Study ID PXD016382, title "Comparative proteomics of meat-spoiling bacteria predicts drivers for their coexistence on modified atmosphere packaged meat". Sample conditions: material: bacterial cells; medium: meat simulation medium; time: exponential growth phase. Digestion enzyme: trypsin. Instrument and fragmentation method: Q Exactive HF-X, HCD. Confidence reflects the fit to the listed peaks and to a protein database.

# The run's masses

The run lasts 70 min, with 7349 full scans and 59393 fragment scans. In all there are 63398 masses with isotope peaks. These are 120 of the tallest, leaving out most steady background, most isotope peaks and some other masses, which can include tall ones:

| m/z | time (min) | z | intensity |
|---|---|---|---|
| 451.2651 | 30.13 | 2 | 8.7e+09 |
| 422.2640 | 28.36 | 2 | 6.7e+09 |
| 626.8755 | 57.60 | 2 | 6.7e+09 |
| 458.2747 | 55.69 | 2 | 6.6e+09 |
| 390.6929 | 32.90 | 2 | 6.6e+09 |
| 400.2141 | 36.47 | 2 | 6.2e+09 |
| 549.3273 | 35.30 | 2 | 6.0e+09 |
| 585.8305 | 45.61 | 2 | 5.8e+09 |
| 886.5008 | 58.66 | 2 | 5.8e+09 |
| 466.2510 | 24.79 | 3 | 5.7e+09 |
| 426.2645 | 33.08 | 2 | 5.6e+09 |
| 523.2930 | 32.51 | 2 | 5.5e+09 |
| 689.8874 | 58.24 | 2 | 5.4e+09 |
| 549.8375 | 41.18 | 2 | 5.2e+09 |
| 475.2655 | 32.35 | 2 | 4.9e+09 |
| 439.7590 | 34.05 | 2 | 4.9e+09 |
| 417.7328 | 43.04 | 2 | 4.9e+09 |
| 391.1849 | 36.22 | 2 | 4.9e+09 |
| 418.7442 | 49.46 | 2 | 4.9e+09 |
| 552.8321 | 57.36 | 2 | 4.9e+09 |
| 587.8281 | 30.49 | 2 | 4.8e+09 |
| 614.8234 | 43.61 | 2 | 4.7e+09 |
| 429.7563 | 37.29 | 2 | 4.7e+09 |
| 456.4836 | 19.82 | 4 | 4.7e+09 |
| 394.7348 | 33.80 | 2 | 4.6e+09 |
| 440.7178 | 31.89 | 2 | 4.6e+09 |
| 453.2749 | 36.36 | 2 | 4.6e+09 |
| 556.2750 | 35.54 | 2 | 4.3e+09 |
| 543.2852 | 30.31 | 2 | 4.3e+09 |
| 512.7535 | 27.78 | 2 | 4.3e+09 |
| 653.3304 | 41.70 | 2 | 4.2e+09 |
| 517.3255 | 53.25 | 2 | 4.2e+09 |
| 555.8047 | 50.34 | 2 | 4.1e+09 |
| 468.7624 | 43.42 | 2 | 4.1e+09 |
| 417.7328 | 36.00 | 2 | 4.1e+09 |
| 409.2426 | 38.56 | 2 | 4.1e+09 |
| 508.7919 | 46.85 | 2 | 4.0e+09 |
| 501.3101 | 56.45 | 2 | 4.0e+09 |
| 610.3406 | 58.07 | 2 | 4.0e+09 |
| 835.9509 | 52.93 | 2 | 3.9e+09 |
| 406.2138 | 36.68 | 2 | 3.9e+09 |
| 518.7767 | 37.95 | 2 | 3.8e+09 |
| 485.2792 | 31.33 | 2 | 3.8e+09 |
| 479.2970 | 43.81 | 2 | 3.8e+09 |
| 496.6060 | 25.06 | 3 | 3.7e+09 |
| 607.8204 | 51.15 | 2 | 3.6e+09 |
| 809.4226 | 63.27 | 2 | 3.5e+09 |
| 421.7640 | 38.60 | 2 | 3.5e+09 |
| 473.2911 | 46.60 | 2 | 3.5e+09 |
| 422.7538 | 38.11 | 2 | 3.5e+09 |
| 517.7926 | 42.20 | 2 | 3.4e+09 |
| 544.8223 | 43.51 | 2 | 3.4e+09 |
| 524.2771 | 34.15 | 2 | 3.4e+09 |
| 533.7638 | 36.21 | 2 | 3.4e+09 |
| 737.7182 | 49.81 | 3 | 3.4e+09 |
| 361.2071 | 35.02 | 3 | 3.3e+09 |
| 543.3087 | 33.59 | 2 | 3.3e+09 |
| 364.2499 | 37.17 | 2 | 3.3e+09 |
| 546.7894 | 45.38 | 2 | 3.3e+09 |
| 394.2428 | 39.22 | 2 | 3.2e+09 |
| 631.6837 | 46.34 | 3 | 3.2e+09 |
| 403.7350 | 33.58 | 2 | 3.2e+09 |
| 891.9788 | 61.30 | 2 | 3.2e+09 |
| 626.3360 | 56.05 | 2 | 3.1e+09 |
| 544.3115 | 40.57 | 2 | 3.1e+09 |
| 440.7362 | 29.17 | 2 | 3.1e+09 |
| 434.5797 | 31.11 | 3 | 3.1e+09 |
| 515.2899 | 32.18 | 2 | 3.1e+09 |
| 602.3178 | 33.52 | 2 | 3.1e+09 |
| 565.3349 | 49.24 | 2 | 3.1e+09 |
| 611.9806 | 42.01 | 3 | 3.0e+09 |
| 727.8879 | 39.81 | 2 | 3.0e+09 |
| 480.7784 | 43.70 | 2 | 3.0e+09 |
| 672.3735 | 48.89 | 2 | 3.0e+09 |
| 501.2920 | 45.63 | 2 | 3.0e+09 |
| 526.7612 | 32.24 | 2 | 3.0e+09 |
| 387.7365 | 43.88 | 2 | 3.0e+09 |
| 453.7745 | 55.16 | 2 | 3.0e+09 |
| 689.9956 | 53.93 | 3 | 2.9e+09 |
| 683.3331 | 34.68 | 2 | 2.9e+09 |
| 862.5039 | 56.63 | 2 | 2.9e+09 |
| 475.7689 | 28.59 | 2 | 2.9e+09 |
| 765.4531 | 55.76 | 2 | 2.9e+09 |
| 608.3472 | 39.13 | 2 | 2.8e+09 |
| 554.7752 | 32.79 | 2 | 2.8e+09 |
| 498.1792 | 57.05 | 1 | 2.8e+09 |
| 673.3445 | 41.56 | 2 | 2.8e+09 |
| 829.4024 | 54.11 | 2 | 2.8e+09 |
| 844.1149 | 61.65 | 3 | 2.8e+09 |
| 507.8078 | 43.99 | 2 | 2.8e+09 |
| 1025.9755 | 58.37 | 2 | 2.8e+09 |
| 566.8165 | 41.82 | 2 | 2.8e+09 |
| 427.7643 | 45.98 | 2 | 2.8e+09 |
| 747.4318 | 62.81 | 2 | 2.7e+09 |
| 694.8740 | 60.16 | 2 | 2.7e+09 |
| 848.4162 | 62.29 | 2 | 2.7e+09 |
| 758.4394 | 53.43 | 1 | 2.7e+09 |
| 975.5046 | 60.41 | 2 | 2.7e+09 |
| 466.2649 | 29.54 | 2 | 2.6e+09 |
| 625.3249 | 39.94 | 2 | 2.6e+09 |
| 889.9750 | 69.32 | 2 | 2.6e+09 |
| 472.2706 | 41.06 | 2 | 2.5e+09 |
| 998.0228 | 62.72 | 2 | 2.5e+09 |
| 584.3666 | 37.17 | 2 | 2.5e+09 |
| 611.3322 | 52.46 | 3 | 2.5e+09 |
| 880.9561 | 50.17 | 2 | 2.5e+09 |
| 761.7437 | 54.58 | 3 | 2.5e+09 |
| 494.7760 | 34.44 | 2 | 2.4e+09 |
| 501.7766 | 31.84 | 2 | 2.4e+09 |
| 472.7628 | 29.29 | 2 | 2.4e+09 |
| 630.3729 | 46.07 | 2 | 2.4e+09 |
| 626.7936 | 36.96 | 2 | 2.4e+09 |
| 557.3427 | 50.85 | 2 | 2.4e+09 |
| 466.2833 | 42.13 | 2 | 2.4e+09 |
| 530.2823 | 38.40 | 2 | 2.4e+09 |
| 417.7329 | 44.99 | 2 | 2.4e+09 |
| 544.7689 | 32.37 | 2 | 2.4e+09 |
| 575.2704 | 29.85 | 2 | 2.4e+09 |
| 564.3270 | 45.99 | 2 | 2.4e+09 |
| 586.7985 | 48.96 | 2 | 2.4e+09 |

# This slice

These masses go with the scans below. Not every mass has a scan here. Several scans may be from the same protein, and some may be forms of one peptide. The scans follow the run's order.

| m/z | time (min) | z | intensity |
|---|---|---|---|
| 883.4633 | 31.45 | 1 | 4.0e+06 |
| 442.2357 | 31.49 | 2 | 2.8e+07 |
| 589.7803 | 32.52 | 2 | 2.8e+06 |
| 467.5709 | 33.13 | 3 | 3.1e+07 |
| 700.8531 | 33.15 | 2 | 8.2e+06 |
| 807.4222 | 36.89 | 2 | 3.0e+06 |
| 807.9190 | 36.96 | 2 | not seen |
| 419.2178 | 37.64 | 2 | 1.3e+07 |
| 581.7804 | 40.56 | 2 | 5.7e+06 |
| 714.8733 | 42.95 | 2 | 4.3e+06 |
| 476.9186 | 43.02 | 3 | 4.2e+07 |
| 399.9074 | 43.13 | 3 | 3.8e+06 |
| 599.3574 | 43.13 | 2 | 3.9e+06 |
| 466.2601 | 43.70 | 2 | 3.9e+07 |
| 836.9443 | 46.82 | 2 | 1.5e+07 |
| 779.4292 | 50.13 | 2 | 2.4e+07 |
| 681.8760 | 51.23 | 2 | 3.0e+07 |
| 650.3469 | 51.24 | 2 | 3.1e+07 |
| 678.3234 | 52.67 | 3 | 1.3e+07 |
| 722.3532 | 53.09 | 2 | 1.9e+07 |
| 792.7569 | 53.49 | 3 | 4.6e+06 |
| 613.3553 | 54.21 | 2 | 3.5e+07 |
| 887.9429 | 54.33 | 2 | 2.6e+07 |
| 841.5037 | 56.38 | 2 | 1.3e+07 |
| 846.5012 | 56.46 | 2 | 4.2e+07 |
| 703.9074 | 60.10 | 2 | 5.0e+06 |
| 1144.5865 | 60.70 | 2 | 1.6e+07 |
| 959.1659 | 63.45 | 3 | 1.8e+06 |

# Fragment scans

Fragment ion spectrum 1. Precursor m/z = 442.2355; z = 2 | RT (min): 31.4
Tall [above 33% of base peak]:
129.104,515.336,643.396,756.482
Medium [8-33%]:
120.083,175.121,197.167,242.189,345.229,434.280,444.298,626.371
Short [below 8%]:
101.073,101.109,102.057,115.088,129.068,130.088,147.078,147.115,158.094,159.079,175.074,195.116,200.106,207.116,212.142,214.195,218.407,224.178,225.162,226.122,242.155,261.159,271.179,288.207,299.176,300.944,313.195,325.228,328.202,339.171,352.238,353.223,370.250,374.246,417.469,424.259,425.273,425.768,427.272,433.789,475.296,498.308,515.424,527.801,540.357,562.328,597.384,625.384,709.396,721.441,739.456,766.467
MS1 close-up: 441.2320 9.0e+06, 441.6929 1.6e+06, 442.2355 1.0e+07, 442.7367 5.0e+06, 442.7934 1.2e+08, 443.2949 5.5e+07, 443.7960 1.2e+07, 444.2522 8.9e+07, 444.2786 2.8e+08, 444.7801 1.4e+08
Match: SSFSTLNK
Estimated probability: 0.90
Protein: DNA ligase (ligA, A0ABM9UZ03)
Peak identities: 129.104 [y1-H2O] | 120.083 [F immonium] | 562.328 [y5] | 147.078 [a2] | 101.109 [K immonium] | 709.396 [y6] | 175.074 [b2] | 261.159 [y2] | 475.296 [y4] | 147.115 [y1] | 374.246 [y3] | 130.088 [y1-NH3]
Apparently also in the isolation window: KLQAVGLR, 2+, precursor 442.79. Ions: 175.121 [y1] | 242.189 [b2] | 288.207 [y2] | 345.229 [y3] | 370.250 [b3] | 444.298 [y4] | 515.336 [y5] | 540.357 [b5] | 597.384 [b6] | 643.396 [y6] | 756.482 [y7]

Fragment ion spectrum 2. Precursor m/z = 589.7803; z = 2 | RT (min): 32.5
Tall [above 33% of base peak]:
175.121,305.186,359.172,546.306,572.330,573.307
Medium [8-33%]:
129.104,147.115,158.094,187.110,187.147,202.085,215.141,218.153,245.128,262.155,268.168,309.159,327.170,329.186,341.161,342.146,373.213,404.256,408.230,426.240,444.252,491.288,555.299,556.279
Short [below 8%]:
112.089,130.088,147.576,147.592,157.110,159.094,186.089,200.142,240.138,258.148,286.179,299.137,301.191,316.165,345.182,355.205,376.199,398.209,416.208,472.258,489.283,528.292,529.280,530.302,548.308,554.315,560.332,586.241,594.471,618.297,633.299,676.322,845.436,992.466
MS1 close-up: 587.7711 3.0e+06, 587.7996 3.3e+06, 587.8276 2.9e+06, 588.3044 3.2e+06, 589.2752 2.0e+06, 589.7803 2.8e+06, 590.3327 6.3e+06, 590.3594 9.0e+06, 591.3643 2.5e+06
Match: unknown

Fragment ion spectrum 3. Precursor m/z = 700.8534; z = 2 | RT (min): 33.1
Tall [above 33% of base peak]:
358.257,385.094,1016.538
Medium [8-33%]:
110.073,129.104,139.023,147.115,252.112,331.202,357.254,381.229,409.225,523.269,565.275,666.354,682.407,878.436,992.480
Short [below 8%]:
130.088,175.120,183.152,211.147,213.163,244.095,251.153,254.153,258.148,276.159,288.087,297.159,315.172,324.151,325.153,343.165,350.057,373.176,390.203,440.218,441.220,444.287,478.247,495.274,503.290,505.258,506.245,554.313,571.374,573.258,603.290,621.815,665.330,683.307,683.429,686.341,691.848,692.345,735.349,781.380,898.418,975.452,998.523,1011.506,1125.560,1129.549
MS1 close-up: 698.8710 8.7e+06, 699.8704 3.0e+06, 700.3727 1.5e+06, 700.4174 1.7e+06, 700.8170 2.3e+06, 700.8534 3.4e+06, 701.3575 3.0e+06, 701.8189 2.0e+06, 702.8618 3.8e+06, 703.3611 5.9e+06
Match: ASLHNPDYLNEK
Estimated probability: 0.99
Protein: DNA ligase (ligA, A0ABM9UZ03)
Peak identities: 878.436 [y7] | 523.269 [b5] | 992.480 [y8] | 110.073 [H immonium] | 565.275 [y9^2+] | 409.225 [b4] | 147.115 [y1] | 381.229 [a4] | 666.354 [y5] | 129.104 [y1-H2O] | 390.203 [y3] | 692.345 [precursor-NH3^2+] | 373.176 [y3-NH3] | 258.148 [y2-H2O] | 691.848 [precursor-H2O^2+] | 1011.506 [b9] | 276.159 [y2] | 503.290 [y4] | 898.418 [b8] | 495.274 [a5] | 1129.549 [y9] | 621.815 [y10^2+] | 130.088 [y1-NH3] | 735.349 [b7] | 975.452 [y8-NH3] | 781.380 [y6] | 665.330 [y11^2+] | 254.153 [b3-H2O] | 505.258 [b5-H2O]

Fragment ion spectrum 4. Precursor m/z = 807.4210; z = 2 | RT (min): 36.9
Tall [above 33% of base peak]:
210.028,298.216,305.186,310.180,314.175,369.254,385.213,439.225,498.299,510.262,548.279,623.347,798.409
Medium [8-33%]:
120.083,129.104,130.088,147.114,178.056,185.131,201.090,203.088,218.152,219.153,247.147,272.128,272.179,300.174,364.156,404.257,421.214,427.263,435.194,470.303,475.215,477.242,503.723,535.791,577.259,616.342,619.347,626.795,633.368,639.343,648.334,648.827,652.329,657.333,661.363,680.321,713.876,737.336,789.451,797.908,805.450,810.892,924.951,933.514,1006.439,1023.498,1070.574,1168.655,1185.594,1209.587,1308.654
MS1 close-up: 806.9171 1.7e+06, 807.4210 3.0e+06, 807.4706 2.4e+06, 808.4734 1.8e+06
Match: WLQDHGASVSGAVSAK via the M+1 peak
Estimated probability: 0.99
Protein: DNA ligase (ligA, A0ABM9UZ03)
Peak identities: 305.186 [y3] | 798.409 [precursor-NH3^2+] | 933.514 [y11] | 147.114 [y1] | 129.104 [y1-H2O] | 272.179 [a2] | 657.333 [y14^2+] | 218.152 [y2] | 300.174 [b2] | 648.827 [y14-NH3^2+] | 713.876 [y15^2+] | 1070.574 [y12] | 1209.587 [b12] | 797.908 [precursor-H2O^2+] | 535.791 [y12^2+] | 648.334 [y14-H2O^2+] | 1308.654 [b13] | 805.450 [y9] | 619.347 [y7] | 130.088 [y1-NH3] | 737.336 [b6] | 680.321 [b5] | 1185.594 [y13] | 404.257 [y4] | 652.329 [a5]

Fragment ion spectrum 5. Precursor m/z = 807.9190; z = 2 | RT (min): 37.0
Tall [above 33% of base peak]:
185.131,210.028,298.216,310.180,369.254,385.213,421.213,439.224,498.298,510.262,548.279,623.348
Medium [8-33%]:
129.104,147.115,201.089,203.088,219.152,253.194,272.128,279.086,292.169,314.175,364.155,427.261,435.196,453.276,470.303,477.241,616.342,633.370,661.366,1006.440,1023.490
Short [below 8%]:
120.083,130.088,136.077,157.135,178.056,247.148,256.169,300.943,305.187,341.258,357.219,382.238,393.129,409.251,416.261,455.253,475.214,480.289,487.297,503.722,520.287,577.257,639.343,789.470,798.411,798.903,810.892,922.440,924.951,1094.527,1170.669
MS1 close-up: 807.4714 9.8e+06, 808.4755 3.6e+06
Match: unidentified

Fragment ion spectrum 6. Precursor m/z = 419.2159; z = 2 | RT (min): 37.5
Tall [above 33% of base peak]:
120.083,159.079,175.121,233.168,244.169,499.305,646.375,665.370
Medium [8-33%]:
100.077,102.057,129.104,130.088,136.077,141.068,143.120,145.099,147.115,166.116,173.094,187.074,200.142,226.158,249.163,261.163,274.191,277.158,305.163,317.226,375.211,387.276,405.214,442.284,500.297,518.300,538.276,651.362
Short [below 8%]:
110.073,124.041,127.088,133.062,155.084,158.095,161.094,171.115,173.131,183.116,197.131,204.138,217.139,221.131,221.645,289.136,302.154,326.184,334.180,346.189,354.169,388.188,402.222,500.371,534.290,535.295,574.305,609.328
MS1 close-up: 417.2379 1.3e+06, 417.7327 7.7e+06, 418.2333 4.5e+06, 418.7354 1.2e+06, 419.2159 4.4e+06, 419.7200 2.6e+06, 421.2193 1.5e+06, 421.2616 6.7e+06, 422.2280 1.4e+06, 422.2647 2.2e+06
Match: GEIYMPK
Estimated probability: 0.90
Protein: DNA ligase (ligA, A0ABM9UZ03)
Peak identities: 244.169 [y2] | 159.079 [a2] | 187.074 [b2] | 136.077 [Y immonium] | 538.276 [y4] | 651.362 [y5] | 375.211 [y3] | 147.115 [y1] | 129.104 [y1-H2O] | 226.158 [y2-H2O] | 130.088 [y1-NH3] | 102.057 [E immonium] | 326.184 [y5^2+]

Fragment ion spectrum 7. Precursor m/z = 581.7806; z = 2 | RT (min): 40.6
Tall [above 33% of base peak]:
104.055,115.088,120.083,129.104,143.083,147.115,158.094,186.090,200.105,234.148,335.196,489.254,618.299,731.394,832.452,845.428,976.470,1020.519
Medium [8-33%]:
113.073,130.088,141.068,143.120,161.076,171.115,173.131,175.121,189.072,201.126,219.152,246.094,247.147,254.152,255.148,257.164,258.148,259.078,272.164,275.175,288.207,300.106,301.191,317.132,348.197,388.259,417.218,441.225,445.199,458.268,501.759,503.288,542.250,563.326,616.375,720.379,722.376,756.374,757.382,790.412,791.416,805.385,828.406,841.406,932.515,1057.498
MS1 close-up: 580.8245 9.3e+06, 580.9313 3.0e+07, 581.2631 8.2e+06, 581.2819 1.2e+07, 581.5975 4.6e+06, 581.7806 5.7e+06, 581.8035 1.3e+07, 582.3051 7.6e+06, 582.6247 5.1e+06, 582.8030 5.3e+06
Match: NAMNIEGMGPK via the M+1 peak
Estimated probability: 0.99
Protein: DNA ligase (ligA, A0ABM9UZ03)
Peak identities: 158.094 [a2] | 104.055 [M immonium] | 845.428 [y8] | 186.090 [b2] | 129.104 [y1-H2O] | 976.470 [y9] | 618.299 [y6] | 489.254 [y5] | 147.115 [y1] | 301.191 [y3] | 317.132 [b3] | 246.094 [internal-GMG] | 130.088 [y1-NH3] | 300.106 [b3-NH3] | 828.406 [y8-NH3]

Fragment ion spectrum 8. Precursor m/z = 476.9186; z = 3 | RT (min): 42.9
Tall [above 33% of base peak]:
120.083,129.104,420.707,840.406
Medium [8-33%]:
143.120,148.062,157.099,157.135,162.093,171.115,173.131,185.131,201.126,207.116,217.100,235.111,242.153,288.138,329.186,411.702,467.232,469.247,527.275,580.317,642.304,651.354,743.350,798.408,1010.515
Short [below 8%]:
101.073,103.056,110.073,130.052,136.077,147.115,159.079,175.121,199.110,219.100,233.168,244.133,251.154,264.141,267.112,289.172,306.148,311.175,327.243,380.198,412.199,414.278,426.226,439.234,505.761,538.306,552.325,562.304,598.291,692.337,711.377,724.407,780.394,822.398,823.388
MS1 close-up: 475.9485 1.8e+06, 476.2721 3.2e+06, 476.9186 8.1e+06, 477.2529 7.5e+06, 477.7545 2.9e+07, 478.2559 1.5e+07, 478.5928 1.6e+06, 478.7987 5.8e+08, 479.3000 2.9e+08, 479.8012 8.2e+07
Match: FSALGLPTDTHNR
Estimated probability: 0.99
Protein: a variant or close relative of DNA ligase (ligA, A0ABM9UZ03)
Peak identities: 120.083 [F immonium] | 420.707 [y7^2+] | 840.406 [y7] | 207.116 [a2] | 217.100 [b2-H2O] | 288.138 [b3-H2O] | 242.153 [internal-ALG] | 527.275 [y4] | 235.111 [b2] | 143.120 [internal-LG-CO] | 743.350 [y6] | 157.135 [internal-AL-CO] | 642.304 [y5] | 171.115 [internal-LG] | 329.186 [internal-SALG] | 185.131 [internal-AL] | 411.702 [y7-H2O^2+] | 1010.515 [y9] | 110.073 [H immonium] | 306.148 [b3] | 175.121 [y1] | 505.761 [y9^2+] | 199.110 [internal-PT] | 426.226 [y3] | 562.304 [y10^2+] | 822.398 [y7-H2O] | 159.079 [internal-SA] | 264.141 [y4^2+]
Apparently also in the isolation window: GVSLEHLAE, 2+, precursor 477.75. Ions: 148.062 [y1] | 157.099 [b2] | 219.100 [y2] | 244.133 [b3] | 469.247 [y4] | 598.291 [y5] | 711.377 [y6] | 798.408 [y7]

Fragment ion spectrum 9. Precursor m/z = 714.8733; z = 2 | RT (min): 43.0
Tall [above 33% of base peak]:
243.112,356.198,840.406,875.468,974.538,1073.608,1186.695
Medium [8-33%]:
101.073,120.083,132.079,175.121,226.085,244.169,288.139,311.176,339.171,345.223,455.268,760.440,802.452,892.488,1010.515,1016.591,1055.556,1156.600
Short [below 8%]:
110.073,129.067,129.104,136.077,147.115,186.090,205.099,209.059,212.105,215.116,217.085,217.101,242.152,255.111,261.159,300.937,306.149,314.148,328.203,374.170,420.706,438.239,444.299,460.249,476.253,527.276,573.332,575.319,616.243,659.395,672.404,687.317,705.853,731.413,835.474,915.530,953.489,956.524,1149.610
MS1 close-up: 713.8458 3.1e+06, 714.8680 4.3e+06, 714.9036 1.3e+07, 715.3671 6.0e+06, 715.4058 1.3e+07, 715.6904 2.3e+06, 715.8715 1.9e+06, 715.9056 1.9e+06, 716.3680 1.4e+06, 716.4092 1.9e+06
The same neutral mass as scan 8, in a different charge state and at about the same time. The peaks in common include that scan's b3, y1, y4, y7, y7^2+ and y9.
Match: FSALGLPTDTHNR
Estimated probability: 0.99
Protein: a variant or close relative of DNA ligase (ligA, A0ABM9UZ03)
Peak identities: 840.406 [y7] | 120.083 [F immonium] | 1010.515 [y9] | 288.139 [b3-H2O] | 175.121 [y1] | 306.149 [b3] | 420.706 [y7^2+] | 527.276 [y4] | 953.489 [y8] | 110.073 [H immonium] | 217.101 [b2-H2O] | 476.253 [b5]
Apparently also in the isolation window: GSQTYGYVLDTPK, 2+, precursor 714.86. Ions: 147.115 [y1] | 244.169 [y2] | 374.170 [b4] | 460.249 [y4] | 573.332 [y5] | 672.404 [y6] | 892.488 [y8] | 1055.556 [y9] | 1156.600 [y10]

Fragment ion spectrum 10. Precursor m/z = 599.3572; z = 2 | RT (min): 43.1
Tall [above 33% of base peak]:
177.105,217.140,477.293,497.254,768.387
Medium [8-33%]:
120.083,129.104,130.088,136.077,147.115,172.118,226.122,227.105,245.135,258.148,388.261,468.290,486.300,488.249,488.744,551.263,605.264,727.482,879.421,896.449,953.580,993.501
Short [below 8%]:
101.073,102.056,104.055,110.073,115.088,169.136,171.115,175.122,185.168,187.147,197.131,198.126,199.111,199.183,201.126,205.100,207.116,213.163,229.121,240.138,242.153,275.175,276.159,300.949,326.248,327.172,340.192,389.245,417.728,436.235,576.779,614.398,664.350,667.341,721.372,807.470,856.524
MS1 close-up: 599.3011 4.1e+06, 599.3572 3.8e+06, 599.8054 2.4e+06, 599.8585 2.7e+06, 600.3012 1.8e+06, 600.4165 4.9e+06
Match: MLPELKPIEK
Estimated probability: 0.99
Protein: DNA ligase (ligA, A0ABM9UZ03)
Peak identities: 477.293 [y8^2+] | 217.140 [a2] | 953.580 [y8] | 147.115 [y1] | 486.300 [y4] | 129.104 [y1-H2O] | 727.482 [y6] | 245.135 [b2] | 130.088 [y1-NH3] | 258.148 [y2-H2O] | 468.290 [y4-H2O] | 389.245 [y3] | 340.192 [internal-LPE] | 276.159 [y2] | 856.524 [y7] | 104.055 [M immonium] | 614.398 [y5] | 102.056 [E immonium]
Apparently also in the isolation window: GFPQTYDLEK, 2+, precursor 599.30. Ions: 205.100 [b2] | 667.341 [y5] | 768.387 [y6] | 896.449 [y7] | 993.501 [y8]

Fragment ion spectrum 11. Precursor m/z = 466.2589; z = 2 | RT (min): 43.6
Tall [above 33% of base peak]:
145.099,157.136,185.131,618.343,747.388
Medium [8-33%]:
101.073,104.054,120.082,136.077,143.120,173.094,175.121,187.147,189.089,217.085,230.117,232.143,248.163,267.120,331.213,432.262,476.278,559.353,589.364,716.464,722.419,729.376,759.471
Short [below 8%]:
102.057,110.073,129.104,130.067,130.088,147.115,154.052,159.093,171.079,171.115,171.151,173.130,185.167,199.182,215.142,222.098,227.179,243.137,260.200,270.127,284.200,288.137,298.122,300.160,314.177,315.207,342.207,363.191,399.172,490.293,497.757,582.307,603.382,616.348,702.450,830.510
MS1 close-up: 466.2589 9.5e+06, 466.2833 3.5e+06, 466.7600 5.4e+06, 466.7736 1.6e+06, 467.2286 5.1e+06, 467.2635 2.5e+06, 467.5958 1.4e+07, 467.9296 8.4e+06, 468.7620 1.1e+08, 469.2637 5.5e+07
Match: AIEWTVGR
Estimated probability: 0.99
Protein: DNA ligase (ligA, A0ABM9UZ03)
Peak identities: 157.136 [a2] | 747.388 [y6] | 618.343 [y5] | 185.131 [b2] | 432.262 [y4] | 232.143 [y2] | 331.213 [y3] | 729.376 [y6-H2O] | 175.121 [y1] | 314.177 [b3] | 159.093 [W immonium] | 215.142 [internal-IE-CO] | 270.127 [internal-WT-H2O] | 102.057 [E immonium] | 243.137 [internal-IE] | 288.137 [internal-WT]
Apparently also in the isolation window: TAGILLDTK, 2+, precursor 466.28. Ions: 147.115 [y1] | 173.094 [b2] | 230.117 [b3] | 248.163 [y2] | 363.191 [y3] | 476.278 [y4] | 589.364 [y5] | 702.450 [y6] | 759.471 [y7] | 830.510 [y8]

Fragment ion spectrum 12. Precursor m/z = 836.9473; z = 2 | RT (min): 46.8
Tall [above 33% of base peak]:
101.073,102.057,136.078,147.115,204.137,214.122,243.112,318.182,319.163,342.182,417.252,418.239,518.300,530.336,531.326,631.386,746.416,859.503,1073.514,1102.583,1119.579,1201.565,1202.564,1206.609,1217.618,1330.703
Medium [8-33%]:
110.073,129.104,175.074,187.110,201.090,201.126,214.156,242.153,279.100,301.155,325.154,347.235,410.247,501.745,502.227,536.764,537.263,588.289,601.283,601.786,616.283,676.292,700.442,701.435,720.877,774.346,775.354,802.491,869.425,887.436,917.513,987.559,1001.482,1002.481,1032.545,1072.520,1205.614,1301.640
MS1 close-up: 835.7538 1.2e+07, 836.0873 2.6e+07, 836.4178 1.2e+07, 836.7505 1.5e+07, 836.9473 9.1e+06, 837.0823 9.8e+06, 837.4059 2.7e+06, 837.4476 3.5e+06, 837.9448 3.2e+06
Match: VNQLDDQLDLGNTVK via the M+1 peak
Estimated probability: 0.99
Protein: DNA ligase (ligA, A0ABM9UZ03)
Peak identities: 342.182 [b3] | 1217.618 [y11] | 518.300 [y5] | 101.073 [Q immonium] | 746.416 [y7] | 214.122 [b2] | 631.386 [y6] | 1330.703 [y12] | 1102.583 [y10] | 859.503 [y8] | 147.115 [y1] | 129.104 [y1-H2O] | 720.877 [y13-H2O^2+] | 987.559 [y9] | 325.154 [b3-NH3] | 347.235 [y3]

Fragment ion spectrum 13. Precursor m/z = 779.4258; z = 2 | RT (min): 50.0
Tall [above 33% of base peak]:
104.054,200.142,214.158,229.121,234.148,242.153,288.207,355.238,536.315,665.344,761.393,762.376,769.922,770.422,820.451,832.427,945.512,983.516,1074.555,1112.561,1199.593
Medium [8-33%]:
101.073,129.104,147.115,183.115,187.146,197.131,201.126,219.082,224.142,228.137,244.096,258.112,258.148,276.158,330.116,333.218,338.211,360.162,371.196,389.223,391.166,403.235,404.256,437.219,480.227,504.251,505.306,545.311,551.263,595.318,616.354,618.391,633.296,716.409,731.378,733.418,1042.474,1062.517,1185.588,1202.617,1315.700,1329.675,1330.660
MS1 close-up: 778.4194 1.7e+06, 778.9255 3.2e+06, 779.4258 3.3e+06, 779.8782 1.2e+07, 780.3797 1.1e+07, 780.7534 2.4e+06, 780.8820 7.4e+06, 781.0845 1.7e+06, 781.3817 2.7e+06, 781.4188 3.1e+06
Match: QLLQELTDAGVNQK via the M+1 peak
Estimated probability: 0.99
Protein: DNA ligase (ligA, A0ABM9UZ03)
Peak identities: 242.153 [b2] | 214.158 [a2] | 832.427 [y8] | 770.422 [precursor-H2O^2+ 13C] | 355.238 [b3] | 1074.555 [y10] | 945.512 [y9] | 769.922 [precursor-H2O^2+] | 389.223 [y3] | 616.354 [y6] | 147.115 [y1] | 545.311 [y5] | 129.104 [y1-H2O] | 731.378 [y7] | 338.211 [b3-NH3] | 1315.700 [y12] | 371.196 [internal-LQE] | 595.318 [b5-NH3] | 101.073 [a1] | 1202.617 [y11] | 1185.588 [y11-NH3] | 224.142 [b2-H2O] | 228.137 [internal-AGV] | 258.148 [y2-NH3] | 244.096 [internal-DAG]

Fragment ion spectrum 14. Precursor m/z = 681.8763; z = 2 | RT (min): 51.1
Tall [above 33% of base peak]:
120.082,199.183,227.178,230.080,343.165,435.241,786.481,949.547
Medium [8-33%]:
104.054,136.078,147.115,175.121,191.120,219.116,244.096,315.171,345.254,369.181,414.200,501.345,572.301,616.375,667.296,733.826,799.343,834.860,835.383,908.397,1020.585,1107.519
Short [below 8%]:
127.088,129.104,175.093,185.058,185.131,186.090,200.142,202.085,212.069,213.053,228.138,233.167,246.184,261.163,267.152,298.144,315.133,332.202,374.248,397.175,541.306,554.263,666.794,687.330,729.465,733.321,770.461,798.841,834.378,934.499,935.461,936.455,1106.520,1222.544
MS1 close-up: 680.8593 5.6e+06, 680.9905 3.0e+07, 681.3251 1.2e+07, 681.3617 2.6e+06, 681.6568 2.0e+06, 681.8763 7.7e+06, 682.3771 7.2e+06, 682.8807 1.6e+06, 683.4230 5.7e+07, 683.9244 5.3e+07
Match: DNLAYGIDGVVVK
Estimated probability: 0.99
Protein: DNA ligase (ligA, A0ABM9UZ03)
Peak identities: 230.080 [b2] | 343.165 [b3] | 949.547 [y9] | 786.481 [y8] | 1020.585 [y10] | 414.200 [b4] | 136.078 [Y immonium] | 501.345 [y5] | 345.254 [y3] | 315.171 [a3] | 616.375 [y6] | 147.115 [y1] | 213.053 [b2-NH3] | 212.069 [b2-H2O] | 129.104 [y1-H2O] | 200.142 [internal-NL-CO] | 397.175 [b4-NH3] | 246.184 [y2] | 202.085 [a2] | 185.131 [internal-LA] | 729.465 [y7] | 228.138 [internal-NL]
Apparently also in the isolation window: ILFAMDQDGNTFDHPYR, 3+, precursor 680.66. Ions: 175.121 [y1] | 227.178 [b2] | 374.248 [b3] | 435.241 [y3] | 572.301 [y4] | 687.330 [y5] | 1106.520 [y9]

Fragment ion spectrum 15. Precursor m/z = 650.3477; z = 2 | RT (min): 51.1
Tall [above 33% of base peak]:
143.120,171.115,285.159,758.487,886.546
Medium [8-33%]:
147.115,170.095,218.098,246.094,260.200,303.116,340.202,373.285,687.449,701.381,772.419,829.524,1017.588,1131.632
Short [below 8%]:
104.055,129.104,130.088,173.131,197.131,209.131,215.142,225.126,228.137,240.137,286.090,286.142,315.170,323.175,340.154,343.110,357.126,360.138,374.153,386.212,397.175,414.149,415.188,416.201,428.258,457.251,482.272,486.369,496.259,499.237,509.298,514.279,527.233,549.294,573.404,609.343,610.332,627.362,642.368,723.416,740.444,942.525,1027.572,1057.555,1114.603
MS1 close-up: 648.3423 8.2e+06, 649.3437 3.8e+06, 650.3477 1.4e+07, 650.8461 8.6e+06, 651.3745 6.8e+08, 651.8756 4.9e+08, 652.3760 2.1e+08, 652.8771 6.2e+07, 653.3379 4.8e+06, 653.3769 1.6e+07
Match: ELDGLAPFANPR
Estimated probability: 0.90
Protein: DNA ligase (ligA, A0ABM9UZ03)
Peak identities: 701.381 [y6] | 772.419 [y7] | 215.142 [a2] | 397.175 [b4-H2O] | 1057.555 [y10] | 225.126 [b2-H2O] | 942.525 [y9] | 340.154 [b3-H2O] | 415.188 [b4]

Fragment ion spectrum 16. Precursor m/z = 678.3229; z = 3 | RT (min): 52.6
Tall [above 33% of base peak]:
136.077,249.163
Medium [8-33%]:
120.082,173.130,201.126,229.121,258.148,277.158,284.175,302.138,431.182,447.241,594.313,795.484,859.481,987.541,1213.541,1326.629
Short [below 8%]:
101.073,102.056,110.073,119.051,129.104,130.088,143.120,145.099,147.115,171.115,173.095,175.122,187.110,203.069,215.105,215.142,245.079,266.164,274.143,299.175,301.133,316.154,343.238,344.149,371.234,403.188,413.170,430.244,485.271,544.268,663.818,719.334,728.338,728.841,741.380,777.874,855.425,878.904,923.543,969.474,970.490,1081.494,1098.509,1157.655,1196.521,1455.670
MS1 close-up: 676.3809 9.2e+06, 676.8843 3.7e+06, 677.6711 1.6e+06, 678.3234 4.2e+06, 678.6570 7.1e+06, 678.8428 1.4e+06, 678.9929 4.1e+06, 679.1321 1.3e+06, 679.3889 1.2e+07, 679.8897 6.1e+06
Match: YLSDVEIDENNFFYHK
Estimated probability: 0.99
Protein: DNA ligase (ligA, A0ABM9UZ03)
Peak identities: 136.077 [Y immonium] | 249.163 [a2] | 431.182 [internal-SDVE] | 1213.541 [y9] | 277.158 [b2] | 302.138 [internal-SDV] | 284.175 [y2] | 229.121 [internal-VE] | 120.082 [F immonium] | 447.241 [y3] | 201.126 [internal-LS] | 1326.629 [y10] | 594.313 [y4] | 173.130 [internal-LS-CO] | 147.115 [y1] | 1098.509 [y8] | 203.069 [internal-SD] | 969.474 [y7] | 878.904 [y14^2+] | 110.073 [H immonium] | 741.380 [y5] | 266.164 [y2-H2O] | 855.425 [y6] | 1455.670 [y11] | 344.149 [internal-DVE] | 663.818 [y10^2+] | 1196.521 [y9-NH3] | 316.154 [internal-LSD] | 301.133 [internal-YH] | 215.105 [internal-DV] | 130.088 [y1-NH3] | 187.110 [internal-DV-CO] | 728.841 [y11^2+ 13C] | 728.338 [y11^2+] | 777.874 [y12^2+] | 102.056 [E immonium] | 129.104 [y1-H2O] | 719.334 [y11-H2O^2+] | 1081.494 [y8-NH3] | 245.079 [internal-DE]

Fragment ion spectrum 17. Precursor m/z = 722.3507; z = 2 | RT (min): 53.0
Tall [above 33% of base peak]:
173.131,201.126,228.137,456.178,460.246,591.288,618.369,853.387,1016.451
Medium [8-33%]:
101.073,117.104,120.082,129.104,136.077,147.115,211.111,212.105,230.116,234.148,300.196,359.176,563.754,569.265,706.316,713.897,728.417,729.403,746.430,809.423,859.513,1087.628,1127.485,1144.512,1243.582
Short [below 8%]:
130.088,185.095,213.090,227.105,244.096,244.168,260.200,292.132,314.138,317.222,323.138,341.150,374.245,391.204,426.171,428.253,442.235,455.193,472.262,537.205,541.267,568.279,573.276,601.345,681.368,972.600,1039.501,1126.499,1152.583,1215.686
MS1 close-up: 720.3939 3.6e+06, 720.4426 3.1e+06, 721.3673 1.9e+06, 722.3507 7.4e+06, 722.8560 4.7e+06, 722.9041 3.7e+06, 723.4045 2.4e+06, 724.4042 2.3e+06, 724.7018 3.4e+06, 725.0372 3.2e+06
Match: SIVQYFDMPESK
Estimated probability: 0.90
Protein: DNA ligase (ligA, A0ABM9UZ03)
Peak identities: 173.131 [a2] | 201.126 [b2] | 460.246 [y4] | 1016.451 [y8] | 228.137 [internal-VQ] | 853.387 [y7] | 591.288 [y5] | 234.148 [y2] | 706.316 [y6] | 129.104 [y1-H2O] | 300.196 [b3] | 1127.485 [y9-NH3] | 101.073 [Q immonium] | 1144.512 [y9] | 1243.582 [y10] | 563.754 [y9-H2O^2+] | 136.077 [Y immonium] | 120.082 [F immonium] | 147.115 [y1] | 442.235 [y4-H2O] | 426.171 [internal-YFD] | 227.105 [internal-PE] | 314.138 [internal-PES] | 130.088 [y1-NH3] | 428.253 [b4] | 391.204 [internal-VQY] | 292.132 [internal-QY] | 1126.499 [y9-H2O] | 573.276 [y5-H2O]

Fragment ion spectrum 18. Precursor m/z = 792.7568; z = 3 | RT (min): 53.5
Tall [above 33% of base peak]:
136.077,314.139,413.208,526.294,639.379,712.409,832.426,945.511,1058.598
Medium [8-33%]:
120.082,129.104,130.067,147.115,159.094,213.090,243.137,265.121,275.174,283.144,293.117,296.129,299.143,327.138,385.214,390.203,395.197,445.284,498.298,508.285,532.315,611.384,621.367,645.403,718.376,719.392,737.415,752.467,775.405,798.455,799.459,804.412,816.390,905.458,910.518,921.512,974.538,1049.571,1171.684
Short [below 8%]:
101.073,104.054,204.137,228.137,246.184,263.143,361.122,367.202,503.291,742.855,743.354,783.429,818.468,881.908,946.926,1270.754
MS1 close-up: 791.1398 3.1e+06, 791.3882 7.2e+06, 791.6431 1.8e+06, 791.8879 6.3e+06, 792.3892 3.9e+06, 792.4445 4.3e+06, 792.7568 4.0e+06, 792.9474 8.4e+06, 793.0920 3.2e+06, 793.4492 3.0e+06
Match: KANELGVPTWTEQEFISAQVK via the M+1 peak
Estimated probability: 0.90
Peak identities: 832.426 [y14^2+] | 712.409 [b7] | 532.315 [y5] | 159.094 [W immonium] | 129.104 [y1-H2O] | 147.115 [y1] | 645.403 [y6] | 120.082 [F immonium] | 1049.571 [y9] | 921.512 [y8] | 910.518 [b9] | 445.284 [y4] | 246.184 [y2] | 101.073 [Q immonium]

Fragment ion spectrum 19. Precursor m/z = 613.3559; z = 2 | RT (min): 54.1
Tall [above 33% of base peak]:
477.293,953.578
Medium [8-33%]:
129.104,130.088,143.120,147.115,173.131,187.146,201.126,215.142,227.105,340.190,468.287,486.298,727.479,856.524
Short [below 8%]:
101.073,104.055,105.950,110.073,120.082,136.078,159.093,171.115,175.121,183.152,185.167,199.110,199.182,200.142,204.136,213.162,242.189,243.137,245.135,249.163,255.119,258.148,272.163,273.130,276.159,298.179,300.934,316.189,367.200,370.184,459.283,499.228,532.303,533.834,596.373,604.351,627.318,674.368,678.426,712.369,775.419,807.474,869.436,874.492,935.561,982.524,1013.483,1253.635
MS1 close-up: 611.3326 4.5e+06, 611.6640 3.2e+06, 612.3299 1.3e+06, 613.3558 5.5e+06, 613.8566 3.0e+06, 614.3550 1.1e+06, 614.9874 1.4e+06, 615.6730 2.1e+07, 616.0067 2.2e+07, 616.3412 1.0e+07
Relative to scan 10, this peptide measures about 28.00 Da heavier. Shared peaks include that scan's y1, y2, y4, y6, y7, y8 and y8^2+. Shifted by that mass: scan 10's b2 to 273.130.
Match: [Formyl]-MLPELKPIEK
Estimated probability: 0.85
Protein: DNA ligase (ligA, A0ABM9UZ03)
Peak identities: 477.293 [y8^2+] | 953.578 [y8] | 486.298 [y4] | 227.105 [internal-PE] | 147.115 [y1] | 727.479 [y6] | 468.287 [y4-H2O] | 340.190 [internal-LPE] | 215.142 [internal-EL-CO] | 129.104 [y1-H2O] | 856.524 [y7] | 130.088 [y1-NH3] | 199.110 [internal-PE-CO] | 273.130 [b2] | 276.159 [y2] | 258.148 [y2-H2O] | 678.426 [internal-PELKPI] | 243.137 [internal-EL] | 499.228 [b4] | 242.189 [internal-LK] | 255.119 [b2-H2O] | 245.135 [a2] | 604.351 [precursor-H2O^2+] | 370.184 [b3] | 935.561 [y8-H2O] | 533.834 [y9^2+] | 104.055 [M immonium]

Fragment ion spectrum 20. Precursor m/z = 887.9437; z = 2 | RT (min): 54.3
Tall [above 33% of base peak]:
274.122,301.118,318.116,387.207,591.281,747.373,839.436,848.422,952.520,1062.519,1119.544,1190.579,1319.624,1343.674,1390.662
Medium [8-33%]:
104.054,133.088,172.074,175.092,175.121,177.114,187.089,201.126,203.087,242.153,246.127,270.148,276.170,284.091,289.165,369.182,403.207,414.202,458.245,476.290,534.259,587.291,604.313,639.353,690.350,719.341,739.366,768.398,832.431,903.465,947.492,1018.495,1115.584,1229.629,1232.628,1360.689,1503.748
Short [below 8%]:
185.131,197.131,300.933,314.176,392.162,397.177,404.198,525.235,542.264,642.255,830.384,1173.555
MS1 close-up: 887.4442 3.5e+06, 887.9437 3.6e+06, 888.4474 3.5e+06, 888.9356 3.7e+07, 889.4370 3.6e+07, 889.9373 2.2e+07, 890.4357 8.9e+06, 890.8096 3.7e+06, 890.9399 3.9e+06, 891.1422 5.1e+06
Match: MADINNYIAEYTVTR via the M+1 peak
Estimated probability: 0.99
Protein: DNA ligase (ligA, A0ABM9UZ03)
Peak identities: 318.116 [b3] | 839.436 [y7] | 952.520 [y8] | 1343.674 [y11] | 175.121 [y1] | 1115.584 [y9] | 1229.629 [y10] | 639.353 [y5] | 414.202 [internal-ADIN] | 768.398 [y6] | 104.054 [M immonium] | 203.087 [b2] | 276.170 [y2] | 476.290 [y4] | 175.092 [a2] | 392.162 [internal-NNY] | 314.176 [internal-IAE]

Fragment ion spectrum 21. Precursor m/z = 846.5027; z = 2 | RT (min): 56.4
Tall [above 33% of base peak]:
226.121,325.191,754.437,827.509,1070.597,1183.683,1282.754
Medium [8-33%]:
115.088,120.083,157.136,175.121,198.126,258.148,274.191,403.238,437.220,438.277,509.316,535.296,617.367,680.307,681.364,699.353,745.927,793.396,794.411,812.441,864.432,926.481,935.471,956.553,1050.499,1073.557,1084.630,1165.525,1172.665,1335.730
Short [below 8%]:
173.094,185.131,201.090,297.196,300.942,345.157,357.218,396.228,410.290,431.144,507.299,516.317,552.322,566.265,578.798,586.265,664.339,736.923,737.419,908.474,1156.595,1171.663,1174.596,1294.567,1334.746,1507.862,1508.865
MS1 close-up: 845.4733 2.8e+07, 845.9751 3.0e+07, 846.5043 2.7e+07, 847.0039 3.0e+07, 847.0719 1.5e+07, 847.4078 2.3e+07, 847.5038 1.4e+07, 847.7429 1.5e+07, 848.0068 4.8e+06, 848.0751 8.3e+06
Match: AIPQVLNEPITIEVR
Estimated probability: 0.99
Protein: DNA ligase (ligA, A0ABM9UZ03)
Peak identities: 226.121 [internal-PQ] | 754.437 [y13^2+] | 827.509 [y7] | 325.191 [internal-PQV] | 1183.683 [y10] | 1070.597 [y9] | 1282.754 [y11] | 175.121 [y1] | 438.277 [internal-IPQV] | 956.553 [y8] | 274.191 [y2] | 681.364 [internal-PQVLNE] | 745.927 [y13-NH3^2+] | 157.136 [a2] | 403.238 [y3] | 198.126 [internal-PQ-CO] | 509.316 [b5] | 617.367 [y5] | 552.322 [internal-PQVLN] | 1508.865 [y13 13C] | 185.131 [b2] | 1507.862 [y13] | 516.317 [y4]
Apparently also in the isolation window: EGVYHIINFTAEDDAAINEFDR, 3+, precursor 847.07. Ions: 437.220 [y3] | 566.265 [y4] | 680.307 [y5] | 699.353 [b6] | 793.396 [y6] | 812.441 [b7] | 864.432 [y7] | 926.481 [b8] | 935.471 [y8] | 1050.499 [y9] | 1073.557 [b9] | 1165.525 [y10] | 1174.596 [b10] | 1294.567 [y11]

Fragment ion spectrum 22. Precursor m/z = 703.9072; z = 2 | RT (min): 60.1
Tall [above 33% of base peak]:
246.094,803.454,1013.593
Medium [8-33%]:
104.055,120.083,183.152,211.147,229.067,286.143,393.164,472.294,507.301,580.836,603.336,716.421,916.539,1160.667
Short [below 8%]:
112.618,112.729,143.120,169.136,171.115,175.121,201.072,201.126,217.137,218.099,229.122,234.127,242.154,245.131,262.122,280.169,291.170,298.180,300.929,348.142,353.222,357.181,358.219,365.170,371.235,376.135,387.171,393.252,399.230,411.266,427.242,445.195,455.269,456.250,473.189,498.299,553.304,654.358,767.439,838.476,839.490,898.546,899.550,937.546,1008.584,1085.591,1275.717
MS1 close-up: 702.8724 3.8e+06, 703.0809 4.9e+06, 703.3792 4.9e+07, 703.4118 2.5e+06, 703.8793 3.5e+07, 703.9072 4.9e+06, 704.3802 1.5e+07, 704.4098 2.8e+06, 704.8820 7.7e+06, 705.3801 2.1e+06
Match: IDGLAVALTYVSGK
Estimated probability: 0.90
Protein: DNA ligase (ligA, A0ABM9UZ03)
Peak identities: 286.143 [b3] | 838.476 [y8] | 1008.584 [y10] | 937.546 [y9] | 201.126 [a2] | 371.235 [a4] | 229.122 [b2] | 291.170 [y3] | 767.439 [y7] | 399.230 [b4] | 1275.717 [y13-H2O] | 654.358 [y6] | 553.304 [y5]
Apparently also in the isolation window: MNFPISIMPTVR, 2+, precursor 703.38. Ions: 175.121 [y1] | 246.094 [b2] | 393.164 [b3] | 472.294 [y4] | 603.336 [y5] | 716.421 [y6] | 803.454 [y7] | 916.539 [y8] | 1013.593 [y9] | 1160.667 [y10]

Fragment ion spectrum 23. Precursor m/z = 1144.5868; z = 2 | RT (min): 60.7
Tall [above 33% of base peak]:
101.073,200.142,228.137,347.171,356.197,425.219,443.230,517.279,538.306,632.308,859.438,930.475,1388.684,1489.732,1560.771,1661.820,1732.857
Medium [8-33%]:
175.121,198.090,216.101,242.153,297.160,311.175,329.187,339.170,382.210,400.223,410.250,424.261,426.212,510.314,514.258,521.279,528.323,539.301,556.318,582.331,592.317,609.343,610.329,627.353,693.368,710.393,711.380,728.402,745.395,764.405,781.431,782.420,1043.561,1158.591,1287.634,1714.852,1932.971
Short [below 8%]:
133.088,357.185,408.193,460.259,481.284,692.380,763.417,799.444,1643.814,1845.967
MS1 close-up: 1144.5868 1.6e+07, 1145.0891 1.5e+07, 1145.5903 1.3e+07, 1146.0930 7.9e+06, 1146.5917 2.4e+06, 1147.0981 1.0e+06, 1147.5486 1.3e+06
Match: NLQSIATATTEDIANIDGIGDR
Estimated probability: 0.99
Protein: DNA ligase (ligA, A0ABM9UZ03)
Peak identities: 517.279 [y5] | 1489.732 [y14] | 425.219 [b4-H2O] | 1732.857 [y17] | 347.171 [y3] | 356.197 [b3] | 930.475 [y9] | 1661.820 [y16] | 632.308 [y6] | 538.306 [b5-H2O] | 1388.684 [y13] | 443.230 [b4] | 1560.771 [y15] | 859.438 [y8] | 101.073 [Q immonium] | 200.142 [a2] | 228.137 [b2] | 1158.591 [y11] | 1287.634 [y12] | 1043.561 [y10] | 175.121 [y1] | 610.329 [b6-NH3] | 627.353 [b6] | 745.395 [y7] | 311.175 [internal-LQS-H2O] | 781.431 [b8-H2O] | 216.101 [internal-QS] | 339.170 [b3-NH3] | 198.090 [internal-QS-H2O] | 710.393 [b7-H2O] | 609.343 [b6-H2O] | 556.318 [b5] | 711.380 [b7-NH3] | 528.323 [a5] | 782.420 [b8-NH3] | 1932.971 [y19] | 329.187 [internal-LQS] | 1714.852 [y17-H2O] | 400.223 [internal-QSIA] | 242.153 [internal-LQ] | 728.402 [b7] | 799.444 [b8] | 1643.814 [y16-H2O] | 460.259 [y4]

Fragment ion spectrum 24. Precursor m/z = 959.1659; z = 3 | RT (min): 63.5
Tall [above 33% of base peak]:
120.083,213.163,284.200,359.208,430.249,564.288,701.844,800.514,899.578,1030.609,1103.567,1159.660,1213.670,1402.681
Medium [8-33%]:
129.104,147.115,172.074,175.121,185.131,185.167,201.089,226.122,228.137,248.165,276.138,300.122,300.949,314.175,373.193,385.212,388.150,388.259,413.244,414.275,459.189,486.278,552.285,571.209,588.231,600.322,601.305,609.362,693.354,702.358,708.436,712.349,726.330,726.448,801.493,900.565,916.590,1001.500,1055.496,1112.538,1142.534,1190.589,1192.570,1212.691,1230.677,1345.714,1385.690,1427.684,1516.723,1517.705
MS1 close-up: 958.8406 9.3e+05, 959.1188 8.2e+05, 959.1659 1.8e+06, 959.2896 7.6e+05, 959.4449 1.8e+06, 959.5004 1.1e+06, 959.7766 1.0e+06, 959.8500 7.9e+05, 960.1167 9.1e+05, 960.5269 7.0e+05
Match: LVALETVFPQFIN[Deamidated]PDSPTQNVGGAMTK
Estimated probability: 0.40
Next best: LVALETVFPQFINPDSPTQNVGGAMTK via the M+1 peak (confidence 0.40); LVALETVFPQ[Deamidated]FINPDSPTQNVGGAMTK (confidence 0.10)
Protein: DNA ligase (ligA, A0ABM9UZ03)
Peak identities, taking the likeliest candidate: 120.083 [F immonium] | 1402.681 [y14] | 701.844 [y14^2+] | 1103.567 [y11] | 213.163 [b2] | 564.288 [y6] | 284.200 [b3] | 185.167 [a2] | 147.115 [y1] | 1190.589 [y12] | 129.104 [y1-H2O] | 248.165 [y2] | 373.193 [internal-FPQ] | 552.285 [y11^2+] | 708.436 [b7-H2O] | 314.175 [internal-ALE] | 609.362 [b6-H2O] | 601.305 [internal-PQFIN[Deamidated]] | 726.448 [b7] | 300.122 [internal-PDS] | 1517.705 [y15] | 486.278 [internal-PQFI] | 413.244 [internal-VALE]

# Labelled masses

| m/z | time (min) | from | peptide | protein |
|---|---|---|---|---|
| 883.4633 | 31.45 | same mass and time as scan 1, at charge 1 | SSFSTLNK | ligA |
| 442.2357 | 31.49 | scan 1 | SSFSTLNK | ligA |
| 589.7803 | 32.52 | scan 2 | no label | - |
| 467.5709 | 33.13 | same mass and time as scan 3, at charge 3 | ASLHNPDYLNEK | ligA |
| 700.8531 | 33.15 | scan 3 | ASLHNPDYLNEK | ligA |
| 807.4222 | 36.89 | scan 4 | WLQDHGASVSGAVSAK via the M+1 peak | ligA |
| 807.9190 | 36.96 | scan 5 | no label | - |
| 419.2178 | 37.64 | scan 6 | GEIYMPK | ligA |
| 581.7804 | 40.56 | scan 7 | NAMNIEGMGPK via the M+1 peak | ligA |
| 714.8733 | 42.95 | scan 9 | FSALGLPTDTHNR | a variant or close relative of ligA |
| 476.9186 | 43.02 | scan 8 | FSALGLPTDTHNR | a variant or close relative of ligA |
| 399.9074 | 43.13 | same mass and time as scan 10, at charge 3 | MLPELKPIEK | ligA |
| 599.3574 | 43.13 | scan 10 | MLPELKPIEK | ligA |
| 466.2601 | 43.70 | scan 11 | AIEWTVGR | ligA |
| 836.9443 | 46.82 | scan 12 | VNQLDDQLDLGNTVK via the M+1 peak | ligA |
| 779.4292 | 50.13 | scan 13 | QLLQELTDAGVNQK via the M+1 peak | ligA |
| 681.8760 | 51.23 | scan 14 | DNLAYGIDGVVVK | ligA |
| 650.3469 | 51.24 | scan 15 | ELDGLAPFANPR | ligA |
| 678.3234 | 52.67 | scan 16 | YLSDVEIDENNFFYHK | ligA |
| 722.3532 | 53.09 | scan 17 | SIVQYFDMPESK | ligA |
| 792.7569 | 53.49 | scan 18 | KANELGVPTWTEQEFISAQVK via the M+1 peak | - |
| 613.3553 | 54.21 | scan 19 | [Formyl]-MLPELKPIEK | ligA |
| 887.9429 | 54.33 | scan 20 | MADINNYIAEYTVTR via the M+1 peak | ligA |
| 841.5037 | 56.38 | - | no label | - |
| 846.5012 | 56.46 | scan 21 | AIPQVLNEPITIEVR | ligA |
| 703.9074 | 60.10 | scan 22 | IDGLAVALTYVSGK | ligA |
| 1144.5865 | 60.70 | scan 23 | NLQSIATATTEDIANIDGIGDR | ligA |
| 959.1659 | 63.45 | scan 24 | LVALETVFPQFIN[Deamidated]PDSPTQNVGGAMTK (uncertain) | ligA |

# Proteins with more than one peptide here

- Scans 1, 3, 4, 6, 7, 8, 9, 10, 11, 12, 13, 14, 15, 16, 17, 19, 20, 21, 22, 23 and 24: 19 peptides of DNA ligase (ligA, A0ABM9UZ03) or of its close relatives.